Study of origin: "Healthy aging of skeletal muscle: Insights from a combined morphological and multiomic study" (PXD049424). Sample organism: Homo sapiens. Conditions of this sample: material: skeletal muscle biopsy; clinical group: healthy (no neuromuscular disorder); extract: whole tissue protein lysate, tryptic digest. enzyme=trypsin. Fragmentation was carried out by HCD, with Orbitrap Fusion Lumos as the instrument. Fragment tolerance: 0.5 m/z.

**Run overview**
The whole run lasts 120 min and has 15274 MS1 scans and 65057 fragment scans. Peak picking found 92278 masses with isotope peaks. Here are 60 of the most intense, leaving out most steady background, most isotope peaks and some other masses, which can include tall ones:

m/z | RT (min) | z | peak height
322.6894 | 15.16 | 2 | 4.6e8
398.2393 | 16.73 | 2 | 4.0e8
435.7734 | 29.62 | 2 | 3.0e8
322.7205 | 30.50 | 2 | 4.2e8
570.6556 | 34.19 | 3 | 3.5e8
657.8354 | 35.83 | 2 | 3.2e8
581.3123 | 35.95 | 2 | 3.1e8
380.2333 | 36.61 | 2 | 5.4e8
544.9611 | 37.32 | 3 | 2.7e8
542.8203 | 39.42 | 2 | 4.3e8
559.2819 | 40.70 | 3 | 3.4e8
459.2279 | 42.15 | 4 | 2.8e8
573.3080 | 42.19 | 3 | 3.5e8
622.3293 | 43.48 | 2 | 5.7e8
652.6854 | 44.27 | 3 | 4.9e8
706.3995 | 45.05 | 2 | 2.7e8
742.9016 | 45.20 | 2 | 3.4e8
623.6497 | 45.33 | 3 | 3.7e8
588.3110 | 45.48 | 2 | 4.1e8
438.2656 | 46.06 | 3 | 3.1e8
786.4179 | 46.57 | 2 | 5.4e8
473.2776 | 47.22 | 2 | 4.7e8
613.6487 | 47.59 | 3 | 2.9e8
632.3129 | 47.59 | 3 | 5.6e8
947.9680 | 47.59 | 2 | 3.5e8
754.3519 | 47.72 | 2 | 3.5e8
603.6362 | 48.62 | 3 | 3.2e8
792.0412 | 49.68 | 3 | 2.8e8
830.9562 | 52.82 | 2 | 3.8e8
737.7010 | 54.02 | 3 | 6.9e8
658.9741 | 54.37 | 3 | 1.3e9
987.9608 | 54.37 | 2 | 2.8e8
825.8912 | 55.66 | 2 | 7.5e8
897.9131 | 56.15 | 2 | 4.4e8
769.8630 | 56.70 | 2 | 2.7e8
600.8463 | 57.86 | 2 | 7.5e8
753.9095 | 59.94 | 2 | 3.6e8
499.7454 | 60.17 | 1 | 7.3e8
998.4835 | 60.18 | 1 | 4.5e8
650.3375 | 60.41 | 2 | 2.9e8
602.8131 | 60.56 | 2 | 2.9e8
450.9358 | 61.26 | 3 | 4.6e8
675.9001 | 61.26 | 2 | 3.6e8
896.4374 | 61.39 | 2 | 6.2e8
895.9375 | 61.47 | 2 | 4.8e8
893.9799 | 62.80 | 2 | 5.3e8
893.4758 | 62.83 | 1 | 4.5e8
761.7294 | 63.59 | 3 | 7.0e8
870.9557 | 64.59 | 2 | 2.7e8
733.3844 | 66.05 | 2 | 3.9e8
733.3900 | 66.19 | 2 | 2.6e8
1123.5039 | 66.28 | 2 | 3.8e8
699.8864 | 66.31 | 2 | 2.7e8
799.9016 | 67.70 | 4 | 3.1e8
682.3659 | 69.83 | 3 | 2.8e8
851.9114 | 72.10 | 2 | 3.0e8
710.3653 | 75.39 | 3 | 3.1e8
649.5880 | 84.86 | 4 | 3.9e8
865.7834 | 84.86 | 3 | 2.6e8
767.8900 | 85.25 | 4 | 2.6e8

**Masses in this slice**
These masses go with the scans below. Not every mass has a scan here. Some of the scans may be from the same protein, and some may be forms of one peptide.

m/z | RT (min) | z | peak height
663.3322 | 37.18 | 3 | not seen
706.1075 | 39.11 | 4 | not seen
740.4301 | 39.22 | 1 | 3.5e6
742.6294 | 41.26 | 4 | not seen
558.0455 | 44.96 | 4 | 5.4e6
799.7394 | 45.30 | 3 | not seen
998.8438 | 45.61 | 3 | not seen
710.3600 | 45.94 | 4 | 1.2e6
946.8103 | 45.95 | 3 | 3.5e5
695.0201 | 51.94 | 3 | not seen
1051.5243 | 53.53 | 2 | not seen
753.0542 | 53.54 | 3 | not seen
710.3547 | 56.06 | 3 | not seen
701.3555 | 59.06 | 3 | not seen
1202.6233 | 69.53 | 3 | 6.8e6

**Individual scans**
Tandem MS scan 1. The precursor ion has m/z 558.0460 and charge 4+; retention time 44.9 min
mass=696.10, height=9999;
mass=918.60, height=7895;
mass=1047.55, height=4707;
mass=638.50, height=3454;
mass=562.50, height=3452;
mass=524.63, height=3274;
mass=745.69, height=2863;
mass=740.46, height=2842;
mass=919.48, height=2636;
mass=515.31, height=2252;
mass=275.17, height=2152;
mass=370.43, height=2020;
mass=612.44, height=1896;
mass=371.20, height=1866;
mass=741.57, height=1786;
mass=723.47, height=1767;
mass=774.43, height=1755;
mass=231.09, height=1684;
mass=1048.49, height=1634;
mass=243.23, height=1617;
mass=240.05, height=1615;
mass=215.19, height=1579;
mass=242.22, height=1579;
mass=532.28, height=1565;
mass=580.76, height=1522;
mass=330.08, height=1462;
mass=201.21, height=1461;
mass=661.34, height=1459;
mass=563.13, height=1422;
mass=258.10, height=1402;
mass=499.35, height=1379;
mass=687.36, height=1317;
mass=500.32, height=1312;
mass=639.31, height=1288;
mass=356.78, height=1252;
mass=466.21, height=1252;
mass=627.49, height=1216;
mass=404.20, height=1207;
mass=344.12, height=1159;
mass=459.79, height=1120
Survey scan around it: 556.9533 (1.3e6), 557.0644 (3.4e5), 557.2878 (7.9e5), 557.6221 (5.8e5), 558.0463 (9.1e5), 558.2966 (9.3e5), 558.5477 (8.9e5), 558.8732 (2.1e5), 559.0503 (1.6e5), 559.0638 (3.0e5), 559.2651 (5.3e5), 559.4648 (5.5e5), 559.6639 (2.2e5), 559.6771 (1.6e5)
Peak assignments: b2 = 242.22, y2 = 275.17, y3 = 404.20, y8++ = 459.79, y4-NH3 or y9-H2O++ = 515.31, y9++ = 524.63, y4 = 532.28, y10++ = 580.76, b5 = 612.44, y11++ = 638.50, y5 = 661.34, y12++ = 696.10, b6-NH3 = 723.47, b6 = 740.46, b6 isotope = 741.57, y13++ = 745.69, y6 = 774.43, y8 = 918.60, y8 isotope = 919.48, y9 = 1047.55, y9 isotope = 1048.49
Best candidate: IKLEQQVDDLEGSLEQEKK
How sure: 0.99
Source protein: Myosin-2 (MYH2, Q9UKX2) (or a close relative)

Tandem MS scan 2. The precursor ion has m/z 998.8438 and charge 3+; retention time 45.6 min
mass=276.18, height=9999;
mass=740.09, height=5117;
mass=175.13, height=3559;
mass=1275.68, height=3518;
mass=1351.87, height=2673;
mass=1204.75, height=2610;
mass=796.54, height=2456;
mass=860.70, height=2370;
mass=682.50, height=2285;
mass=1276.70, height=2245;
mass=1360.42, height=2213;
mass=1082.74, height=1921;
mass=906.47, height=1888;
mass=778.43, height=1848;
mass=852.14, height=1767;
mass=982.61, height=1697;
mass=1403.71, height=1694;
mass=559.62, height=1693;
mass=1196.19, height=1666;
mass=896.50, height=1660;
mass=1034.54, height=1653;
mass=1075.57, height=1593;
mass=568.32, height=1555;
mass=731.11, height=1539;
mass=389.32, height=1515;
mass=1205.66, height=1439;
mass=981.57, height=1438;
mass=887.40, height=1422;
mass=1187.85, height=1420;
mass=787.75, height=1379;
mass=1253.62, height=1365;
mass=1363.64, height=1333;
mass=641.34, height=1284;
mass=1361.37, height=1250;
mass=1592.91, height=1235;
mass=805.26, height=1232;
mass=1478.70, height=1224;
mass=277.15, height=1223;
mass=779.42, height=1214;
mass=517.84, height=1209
Peak assignments: y2 = 276.18, y3 = 389.32, b9++ = 517.84, b6 = 641.34, b12++ = 682.50, b13-H2O++ = 731.11, b13++ = 740.09, b7 = 778.43, b14++ = 796.54, b15++ = 860.70, b8 = 906.47, b9 = 1034.54, y9 = 1075.57, b19++ = 1082.74, b21++ = 1196.19, y10 or y21-NH3++ = 1204.75, y11 = 1275.68, y11 isotope = 1276.70, b24++ = 1360.42, b12 = 1363.64, y12 = 1403.71, b13 = 1478.70
Best candidate: KALQEAHQQTLDDLQAEEDKVNTLT(fo)K
How sure: 0.70
Could also be: KALQEAHQQTLDDLQAEEDKVNTLTK(fo) - 0.10; KALQEAHQQTLDDLQAEEDK(fo)VNTLTK - 0.05
The fragments leave the site open.
Source protein: Myosin-2 (MYH2, Q9UKX2) (or a close relative)

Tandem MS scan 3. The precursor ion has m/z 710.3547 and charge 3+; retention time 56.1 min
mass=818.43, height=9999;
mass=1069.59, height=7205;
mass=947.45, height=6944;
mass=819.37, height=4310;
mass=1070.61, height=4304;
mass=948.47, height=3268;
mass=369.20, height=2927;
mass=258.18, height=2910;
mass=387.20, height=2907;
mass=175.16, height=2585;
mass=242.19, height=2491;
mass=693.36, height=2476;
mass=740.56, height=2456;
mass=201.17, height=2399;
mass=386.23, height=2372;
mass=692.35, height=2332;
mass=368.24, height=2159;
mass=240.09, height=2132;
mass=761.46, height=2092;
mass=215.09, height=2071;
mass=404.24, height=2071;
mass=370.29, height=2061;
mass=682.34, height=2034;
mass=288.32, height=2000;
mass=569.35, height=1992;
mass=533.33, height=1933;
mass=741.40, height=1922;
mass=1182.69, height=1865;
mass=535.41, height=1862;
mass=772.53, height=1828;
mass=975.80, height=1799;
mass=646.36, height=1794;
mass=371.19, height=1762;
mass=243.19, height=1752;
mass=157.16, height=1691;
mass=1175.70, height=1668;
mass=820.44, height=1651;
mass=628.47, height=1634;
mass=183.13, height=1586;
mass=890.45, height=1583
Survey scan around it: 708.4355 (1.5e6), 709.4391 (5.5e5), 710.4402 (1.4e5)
Compared with scan 1, this peptide measures about 100.11 Da lighter. The peaks in common include scan 1's b2 and b6. Shifted by that mass: that scan's y8 to 818.43 (y7 here), y9 to 947.45 (y8 here).
Peak assignments: b2 = 242.19, y2-H2O = 258.18, y3-H2O = 386.23, y3-NH3 = 387.20, y3 = 404.24, y4 = 533.33, b9++ = 535.41, y5 = 646.36, b6 = 740.56, y6 = 761.46, y7 = 818.43, y7 isotope = 819.37, y8 = 947.45, y8 isotope = 948.47, b9 = 1069.59, b9 isotope = 1070.61, y10 = 1175.70, b10 = 1182.69
Best candidate: IKLEQQVDDLEGS(fo)LEQEK
How sure: 0.90
Source protein: Myosin-2 (MYH2, Q9UKX2) (or a close relative)

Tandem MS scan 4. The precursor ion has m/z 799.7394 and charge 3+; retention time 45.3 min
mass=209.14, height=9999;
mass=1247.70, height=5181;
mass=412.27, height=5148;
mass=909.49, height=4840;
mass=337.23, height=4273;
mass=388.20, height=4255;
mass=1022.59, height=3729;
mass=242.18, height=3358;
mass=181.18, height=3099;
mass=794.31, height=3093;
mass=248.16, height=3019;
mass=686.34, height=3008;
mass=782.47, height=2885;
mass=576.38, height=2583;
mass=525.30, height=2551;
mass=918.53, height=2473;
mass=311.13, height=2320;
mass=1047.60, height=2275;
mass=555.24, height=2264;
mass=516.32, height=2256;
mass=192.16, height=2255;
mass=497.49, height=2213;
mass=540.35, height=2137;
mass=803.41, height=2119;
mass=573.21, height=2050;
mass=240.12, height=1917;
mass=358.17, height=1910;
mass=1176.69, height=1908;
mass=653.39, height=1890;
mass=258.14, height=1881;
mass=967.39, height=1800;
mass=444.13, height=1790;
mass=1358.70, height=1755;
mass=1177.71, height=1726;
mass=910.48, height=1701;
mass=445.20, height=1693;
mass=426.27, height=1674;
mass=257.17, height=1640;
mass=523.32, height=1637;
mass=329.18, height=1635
Peak assignments: a2 = 181.18, b2-NH3 = 192.16, b2 = 209.14, y2 = 248.16, b3 = 337.23, y5 = 576.38, y7 = 803.41, b8 = 909.49, b8 isotope = 910.48, y8 = 918.53, y17++ = 967.39, b9 = 1022.59, y9 = 1047.60, y10 = 1176.69, y10 isotope = 1177.71, y11 = 1247.70, y12-NH3 = 1358.70
Best candidate: AHQQTLDDLQAEEDKVNTLTK
How sure: 0.99
Source protein: Myosin-2 (MYH2, Q9UKX2) (or a close relative)

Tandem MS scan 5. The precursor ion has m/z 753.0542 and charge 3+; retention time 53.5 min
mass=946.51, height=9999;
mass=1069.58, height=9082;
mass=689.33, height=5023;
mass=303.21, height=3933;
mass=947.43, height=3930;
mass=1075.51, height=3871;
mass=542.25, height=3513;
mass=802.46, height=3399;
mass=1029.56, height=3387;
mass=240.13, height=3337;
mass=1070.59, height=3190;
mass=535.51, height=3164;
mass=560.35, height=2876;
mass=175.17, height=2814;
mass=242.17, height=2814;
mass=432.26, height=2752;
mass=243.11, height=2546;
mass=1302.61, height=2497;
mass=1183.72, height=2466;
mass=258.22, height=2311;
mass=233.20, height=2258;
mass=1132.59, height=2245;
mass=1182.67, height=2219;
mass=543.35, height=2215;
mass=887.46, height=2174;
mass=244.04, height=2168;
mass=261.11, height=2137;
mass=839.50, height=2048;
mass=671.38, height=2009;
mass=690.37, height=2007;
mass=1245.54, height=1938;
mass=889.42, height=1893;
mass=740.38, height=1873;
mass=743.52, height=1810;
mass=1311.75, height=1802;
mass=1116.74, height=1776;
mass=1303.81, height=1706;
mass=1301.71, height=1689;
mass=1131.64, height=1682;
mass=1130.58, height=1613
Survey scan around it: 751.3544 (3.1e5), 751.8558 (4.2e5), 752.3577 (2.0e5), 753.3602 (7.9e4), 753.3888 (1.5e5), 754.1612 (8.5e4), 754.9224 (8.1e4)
Relative to scan 1, the neutral mass is about 27.99 Da heavier. Shared peaks include scan 1's b2 and b6. Shifted by that mass: scan 1's y2 to 303.21, y3 to 432.26, y4 to 560.35, y5 to 689.33, y6 to 802.46.
Peak assignments: b2 = 242.17, y2 = 303.21, y3 = 432.26, b9++ = 535.51, y4 = 560.35, y5-H2O = 671.38, y5 = 689.33, y5 isotope = 690.37, b6 = 740.38, y6 = 802.46, b7 = 839.50, y15++ = 887.46, y7 = 889.42, y8 = 946.51, y8 isotope = 947.43, b9 = 1069.58, b9 isotope = 1070.59, y9 = 1075.51, b10 = 1182.67, b11 = 1311.75
Best candidate: IKLEQQVDDLEGSLEQEK(fo)K
How sure: 0.90
Source protein: Myosin-2 (MYH2, Q9UKX2) (or a close relative)

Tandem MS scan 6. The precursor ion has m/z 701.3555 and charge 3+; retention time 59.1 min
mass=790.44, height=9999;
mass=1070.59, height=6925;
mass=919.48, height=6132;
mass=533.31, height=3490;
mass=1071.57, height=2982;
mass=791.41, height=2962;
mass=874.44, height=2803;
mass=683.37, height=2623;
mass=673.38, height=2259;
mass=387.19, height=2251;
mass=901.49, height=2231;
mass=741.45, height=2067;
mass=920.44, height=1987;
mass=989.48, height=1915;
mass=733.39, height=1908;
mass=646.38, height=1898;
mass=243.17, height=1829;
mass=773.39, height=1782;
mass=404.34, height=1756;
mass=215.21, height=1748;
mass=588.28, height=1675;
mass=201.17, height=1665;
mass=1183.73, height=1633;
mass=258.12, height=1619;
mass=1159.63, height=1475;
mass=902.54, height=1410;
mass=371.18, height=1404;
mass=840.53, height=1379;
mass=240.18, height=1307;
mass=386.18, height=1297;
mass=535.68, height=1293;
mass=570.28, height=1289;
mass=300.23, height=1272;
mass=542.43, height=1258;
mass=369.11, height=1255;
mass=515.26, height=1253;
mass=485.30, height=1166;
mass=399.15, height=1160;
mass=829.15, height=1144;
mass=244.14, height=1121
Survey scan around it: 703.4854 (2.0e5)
Peak assignments: b6++ = 371.18, y3-H2O = 386.18, y3-NH3 = 387.19, y3 = 404.34, y4-H2O = 515.26, y4 = 533.31, b9++ = 535.68, y5 = 646.38, y6 = 733.39, b6 = 741.45, y7-NH3 = 773.39, y7 = 790.44, y7 isotope = 791.41, b7 = 840.53, y15++ = 874.44, y8-H2O = 901.49, y8-H2O isotope = 902.54, y8 = 919.48, y8 isotope = 920.44, b9 = 1070.59, b9 isotope = 1071.57, b10 = 1183.73
Best candidate: IKLEQQ(deam)VDDLEGSLEQEK
How sure: 0.35
Could also be: IKLEQ(deam)QVDDLEGSLEQEK - 0.30
The fragments leave the site open.
Source protein: Myosin-2 (MYH2, Q9UKX2) (or a close relative), if the peptide is right

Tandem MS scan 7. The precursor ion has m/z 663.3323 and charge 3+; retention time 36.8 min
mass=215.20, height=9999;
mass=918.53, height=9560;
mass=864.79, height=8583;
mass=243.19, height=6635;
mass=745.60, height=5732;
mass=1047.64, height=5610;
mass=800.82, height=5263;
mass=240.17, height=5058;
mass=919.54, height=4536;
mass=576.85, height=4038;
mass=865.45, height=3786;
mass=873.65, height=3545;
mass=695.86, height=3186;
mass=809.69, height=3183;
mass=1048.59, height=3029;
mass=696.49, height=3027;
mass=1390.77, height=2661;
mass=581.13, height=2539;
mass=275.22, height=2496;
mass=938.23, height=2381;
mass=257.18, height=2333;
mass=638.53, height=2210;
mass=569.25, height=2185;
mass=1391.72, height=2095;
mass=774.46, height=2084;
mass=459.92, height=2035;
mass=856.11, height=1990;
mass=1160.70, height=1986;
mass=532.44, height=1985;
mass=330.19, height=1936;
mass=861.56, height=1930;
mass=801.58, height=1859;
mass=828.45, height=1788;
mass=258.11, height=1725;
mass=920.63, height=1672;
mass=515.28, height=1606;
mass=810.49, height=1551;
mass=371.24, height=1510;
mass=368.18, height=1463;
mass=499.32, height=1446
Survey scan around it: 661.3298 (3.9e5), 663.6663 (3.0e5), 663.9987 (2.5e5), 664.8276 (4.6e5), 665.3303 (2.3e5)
Compared with scan 1, the neutral mass is about 241.18 Da lighter. Recurring here: that scan's y6, y8, y8++, y9, y10++, y11++, y12++ and y13++. Shifted by that mass: scan 1's b5 to 371.24 (b3 here), b6 to 499.32 (b4 here).
Peak assignments: a2 = 215.20, b2 = 243.19, y2-H2O = 257.18, y2 = 275.22, b3 = 371.24, y8++ = 459.92, b4 = 499.32, y4-NH3 or y9-H2O++ = 515.28, y4 = 532.44, y10++ = 581.13, y11++ = 638.53, y12++ = 695.86, y13++ = 745.60, y6 = 774.46, y14++ = 809.69, b7 = 828.45, y7 = 861.56, y15++ = 873.65, y8 = 918.53, y8 isotope = 919.54, y16++ = 938.23, y9 = 1047.64, y9 isotope = 1048.59, y10 = 1160.70, y12 = 1390.77, y12 isotope = 1391.72
Best candidate: LEQQVDDLEGSLEQEKK
How sure: 0.99
Source protein: Myosin-2 (MYH2, Q9UKX2) (or a close relative)

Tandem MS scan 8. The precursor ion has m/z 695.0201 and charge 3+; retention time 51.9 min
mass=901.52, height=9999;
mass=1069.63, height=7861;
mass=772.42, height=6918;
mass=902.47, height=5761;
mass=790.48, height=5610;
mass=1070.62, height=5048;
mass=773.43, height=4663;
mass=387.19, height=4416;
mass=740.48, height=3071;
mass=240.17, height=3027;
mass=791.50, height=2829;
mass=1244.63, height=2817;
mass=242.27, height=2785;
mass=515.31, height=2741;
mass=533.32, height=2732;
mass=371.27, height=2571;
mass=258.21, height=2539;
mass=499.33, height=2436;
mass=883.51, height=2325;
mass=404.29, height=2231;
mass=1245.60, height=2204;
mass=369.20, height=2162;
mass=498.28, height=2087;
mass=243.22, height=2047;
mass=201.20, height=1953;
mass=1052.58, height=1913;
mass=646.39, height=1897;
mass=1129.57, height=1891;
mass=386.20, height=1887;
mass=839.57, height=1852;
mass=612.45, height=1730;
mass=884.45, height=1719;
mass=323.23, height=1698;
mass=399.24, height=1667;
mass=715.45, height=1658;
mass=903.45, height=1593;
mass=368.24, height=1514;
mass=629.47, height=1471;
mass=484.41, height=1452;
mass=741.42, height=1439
Against scan 3, this peptide measures about 46.00 Da lighter. Recurring here: that scan's b2, b6, b9, y3, y4 and y5. Moved by the same mass: scan 3's y8 to 901.52, y10 to 1129.57.
Peak assignments: b2 = 242.27, y2-H2O = 258.21, y3-H2O = 386.20, y3 = 404.29, b4 = 484.41, y4-H2O = 515.31, y4 = 533.32, b5 = 612.45, y5-NH3 = 629.47, y5 = 646.39, y6-H2O = 715.45, b6 = 740.48, b6 isotope = 741.42, y7-H2O = 772.42, y7 = 790.48, y7 isotope = 791.50, b7 = 839.57, y8-H2O = 883.51, y8 = 901.52, y8 isotope = 902.47, b9-NH3 = 1052.58, b9 = 1069.63, b9 isotope = 1070.62, y10 = 1129.57, y11 = 1244.63, y11 isotope = 1245.60
Best candidate: IKLEQQVDDLE(-h2o)GSLEQEK
How sure: 0.55
Could also be: IKLEQQVDDLEGS(-h2o)LEQEK - 0.25; IKLEQQVDDLEGSLEQE(-h2o)K - 0.05
The fragments leave the site open.
Source protein: Myosin-2 (MYH2, Q9UKX2) (or a close relative)

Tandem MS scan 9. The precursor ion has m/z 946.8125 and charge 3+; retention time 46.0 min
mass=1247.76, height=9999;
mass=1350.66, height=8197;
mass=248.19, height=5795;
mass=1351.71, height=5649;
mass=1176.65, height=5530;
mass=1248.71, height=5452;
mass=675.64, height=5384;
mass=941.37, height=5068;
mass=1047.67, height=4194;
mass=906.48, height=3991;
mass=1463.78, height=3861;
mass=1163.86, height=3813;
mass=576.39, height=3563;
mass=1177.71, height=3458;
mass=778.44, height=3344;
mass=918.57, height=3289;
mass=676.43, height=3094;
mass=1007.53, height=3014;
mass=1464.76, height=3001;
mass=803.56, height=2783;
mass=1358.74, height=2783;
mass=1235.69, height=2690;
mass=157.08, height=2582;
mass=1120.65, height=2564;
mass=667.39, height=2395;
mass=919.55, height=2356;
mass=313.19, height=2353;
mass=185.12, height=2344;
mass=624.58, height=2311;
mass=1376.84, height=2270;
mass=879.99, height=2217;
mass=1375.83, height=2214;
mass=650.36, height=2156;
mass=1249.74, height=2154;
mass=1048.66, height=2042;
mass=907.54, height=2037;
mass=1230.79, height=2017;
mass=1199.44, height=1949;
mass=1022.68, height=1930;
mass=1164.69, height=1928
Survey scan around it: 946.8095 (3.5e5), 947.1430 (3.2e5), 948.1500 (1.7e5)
Compared with scan 4, this peptide measures about 441.22 Da heavier. The peaks in common include that scan's y2, y5, y7, y8, y9, y10 and y11. Moved by the same mass: that scan's b2 to 650.36 (b6 here), b3 to 778.44 (b7 here), b8 to 1350.66 (b12 here), b9 to 1463.78 (b13 here).
Peak assignments: b3++ or a2 = 157.08, b2 = 185.12, y2 = 248.19, b3 = 313.19, y5 = 576.39, y11++ = 624.58, b6 = 650.36, y6 or b12++ = 675.64, b7 = 778.44, y7 = 803.56, b8 = 906.48, b8 isotope = 907.54, y8 = 918.57, y8 isotope = 919.55, b9 = 1007.53, y9 = 1047.67, y9 isotope = 1048.66, b10 = 1120.65, y20++ = 1163.86, y10 = 1176.65, y10 isotope = 1177.71, y21++ = 1199.44, b22-H2O++ = 1230.79, b11 = 1235.69, y11 = 1247.76, y11 isotope = 1248.71, b12 = 1350.66, b12 isotope = 1351.71, y12-NH3 = 1358.74, y12 = 1375.83, y12 isotope = 1376.84, b13 = 1463.78, b13 isotope = 1464.76
Best candidate: ALQEAHQQTLDDLQAEEDKVNTLTK
How sure: 0.99
Source protein: Myosin-2 (MYH2, Q9UKX2) (or a close relative)

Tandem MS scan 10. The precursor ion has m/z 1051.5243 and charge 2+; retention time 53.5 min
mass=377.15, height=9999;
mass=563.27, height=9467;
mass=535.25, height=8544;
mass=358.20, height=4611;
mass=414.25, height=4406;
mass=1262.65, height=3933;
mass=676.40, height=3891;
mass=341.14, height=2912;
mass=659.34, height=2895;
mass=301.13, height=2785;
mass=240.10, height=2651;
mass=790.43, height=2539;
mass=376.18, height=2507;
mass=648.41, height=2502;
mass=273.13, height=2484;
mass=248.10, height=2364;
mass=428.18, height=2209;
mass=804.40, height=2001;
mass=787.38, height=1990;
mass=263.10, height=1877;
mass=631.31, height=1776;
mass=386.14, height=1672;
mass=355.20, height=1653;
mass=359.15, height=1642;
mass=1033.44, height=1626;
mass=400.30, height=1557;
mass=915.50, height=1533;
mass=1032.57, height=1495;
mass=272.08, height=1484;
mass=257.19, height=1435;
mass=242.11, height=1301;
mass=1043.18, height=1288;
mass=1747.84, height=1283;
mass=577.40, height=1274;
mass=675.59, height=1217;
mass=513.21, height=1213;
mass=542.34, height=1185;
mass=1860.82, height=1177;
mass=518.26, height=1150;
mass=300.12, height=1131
Peak assignments: b2 = 242.11, b3 = 355.20, y3-H2O = 386.14, b12-H2O++ = 676.40, y7 = 790.43, y9 = 1032.57, y11 = 1262.65, y15 = 1747.84, y16 = 1860.82
Best candidate: IKLEQ(deam)QVDDLEGSLEQEK
How sure: 0.35
Could also be: IKLEQQ(deam)VDDLEGSLEQEK - 0.25
The fragments leave the site open.
Source protein: Myosin-2 (MYH2, Q9UKX2) (or a close relative), if the peptide is right

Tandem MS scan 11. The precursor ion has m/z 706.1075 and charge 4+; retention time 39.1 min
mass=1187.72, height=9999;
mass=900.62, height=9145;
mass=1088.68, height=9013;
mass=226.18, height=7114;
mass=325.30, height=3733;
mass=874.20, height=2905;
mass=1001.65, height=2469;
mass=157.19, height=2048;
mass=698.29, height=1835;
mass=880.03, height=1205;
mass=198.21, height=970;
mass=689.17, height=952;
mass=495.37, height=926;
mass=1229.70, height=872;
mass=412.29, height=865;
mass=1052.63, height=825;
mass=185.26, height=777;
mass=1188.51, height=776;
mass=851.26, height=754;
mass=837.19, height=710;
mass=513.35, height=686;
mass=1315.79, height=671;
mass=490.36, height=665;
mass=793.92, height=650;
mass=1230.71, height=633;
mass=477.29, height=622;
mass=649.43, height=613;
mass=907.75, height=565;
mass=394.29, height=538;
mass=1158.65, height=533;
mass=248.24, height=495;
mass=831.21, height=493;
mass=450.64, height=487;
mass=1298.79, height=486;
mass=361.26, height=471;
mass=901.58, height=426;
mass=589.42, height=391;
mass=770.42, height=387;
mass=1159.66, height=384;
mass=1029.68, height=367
Peak assignments: a2 or b3++ = 157.19, b2 = 185.26, y2 = 248.24, y3 = 361.26, b5-H2O = 495.37, b5 = 513.35, y14++ = 793.92, y22+++ = 837.19, y23-H2O+++ or y23-NH3+++ = 874.20, y23+++ = 880.03
Best candidate: ALQEAHQQTLDDLQAEEDKVN(-nh3)TLTK
How sure: 0.30
Source protein: Myosin-2 (MYH2, Q9UKX2) (or a close relative), if the peptide is right

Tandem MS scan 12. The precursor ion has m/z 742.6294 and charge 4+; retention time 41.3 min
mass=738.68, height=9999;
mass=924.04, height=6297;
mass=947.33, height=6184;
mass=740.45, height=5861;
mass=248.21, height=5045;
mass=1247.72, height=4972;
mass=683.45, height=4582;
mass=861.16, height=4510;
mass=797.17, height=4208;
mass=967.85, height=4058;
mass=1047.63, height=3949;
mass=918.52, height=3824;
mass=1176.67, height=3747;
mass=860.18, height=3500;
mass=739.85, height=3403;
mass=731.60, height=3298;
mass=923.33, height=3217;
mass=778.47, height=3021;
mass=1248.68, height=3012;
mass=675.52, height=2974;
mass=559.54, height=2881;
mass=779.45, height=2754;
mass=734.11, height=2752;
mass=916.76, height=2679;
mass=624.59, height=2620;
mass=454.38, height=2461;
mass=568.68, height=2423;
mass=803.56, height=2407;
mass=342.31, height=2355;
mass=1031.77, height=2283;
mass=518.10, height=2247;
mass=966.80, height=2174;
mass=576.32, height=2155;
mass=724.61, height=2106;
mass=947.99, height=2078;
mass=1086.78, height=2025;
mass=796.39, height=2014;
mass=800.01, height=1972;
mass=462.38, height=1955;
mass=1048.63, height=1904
Peak assignments: y2 = 248.21, b8++ = 454.38, y4 = 462.38, y5 = 576.32, y11++ = 624.59, y6 = 675.52, b13-H2O++ = 731.60, b13++ = 740.45, b14++ = 797.17, y21+++ = 800.01, y7 = 803.56, y15++ = 860.18, b15++ = 861.16, y16++ = 916.76, y8 = 918.52, y25+++ = 947.33, y17++ = 966.80, y9 = 1047.63, y9 isotope = 1048.63, y10 = 1176.67, y11 = 1247.72, y11 isotope = 1248.68
Best candidate: KALQ(deam)EAHQQTLDDLQAEEDKVNTLTK
How sure: 0.35
Could also be: KALQEAHQ(deam)QTLDDLQAEEDKVNTLTK - 0.30; KALQEAHQQ(deam)TLDDLQAEEDKVNTLTK - 0.15; KALQEAHQQTLDDLQ(deam)AEEDKVNTLTK - 0.05
The fragments leave the site open.
Source protein: Myosin-2 (MYH2, Q9UKX2) (or a close relative)

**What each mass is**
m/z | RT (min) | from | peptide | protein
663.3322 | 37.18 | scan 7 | LEQQVDDLEGSLEQEKK | MYH2 (or a close relative)
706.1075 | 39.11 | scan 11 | ALQEAHQQTLDDLQAEEDKVN(-nh3)TLTK (only a guess) | MYH2 (or a close relative), if the peptide is right
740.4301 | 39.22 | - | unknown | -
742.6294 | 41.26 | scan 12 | KALQ(deam)EAHQQTLDDLQAEEDKVNTLTK (site uncertain) | MYH2 (or a close relative)
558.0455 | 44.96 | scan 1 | IKLEQQVDDLEGSLEQEKK | MYH2 (or a close relative)
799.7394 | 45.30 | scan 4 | AHQQTLDDLQAEEDKVNTLTK | MYH2 (or a close relative)
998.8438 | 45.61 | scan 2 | KALQEAHQQTLDDLQAEEDKVNTLT(fo)K (site uncertain) | MYH2 (or a close relative)
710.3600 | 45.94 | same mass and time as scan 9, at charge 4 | ALQEAHQQTLDDLQAEEDKVNTLTK | MYH2 (or a close relative)
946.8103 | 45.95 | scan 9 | ALQEAHQQTLDDLQAEEDKVNTLTK | MYH2 (or a close relative)
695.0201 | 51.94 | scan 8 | IKLEQQVDDLE(-h2o)GSLEQEK (site uncertain) | MYH2 (or a close relative)
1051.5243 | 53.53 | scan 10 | IKLEQ(deam)QVDDLEGSLEQEK (only a guess) | MYH2 (or a close relative), if the peptide is right
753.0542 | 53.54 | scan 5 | IKLEQQVDDLEGSLEQEK(fo)K | MYH2 (or a close relative)
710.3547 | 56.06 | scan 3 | IKLEQQVDDLEGS(fo)LEQEK | MYH2 (or a close relative)
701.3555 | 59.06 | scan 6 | IKLEQQ(deam)VDDLEGSLEQEK (only a guess) | MYH2 (or a close relative), if the peptide is right
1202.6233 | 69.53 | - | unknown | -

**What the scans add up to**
- Scans 1, 2, 3, 4, 5, 7, 8, 9 and 12: 6 peptides of Myosin-2 (MYH2, Q9UKX2). These scans cover residues 1003-1028 and 1031-1049 of its 1941 residues. Each could also come from a close relative. Scans 6, 10 and 11 may belong here too.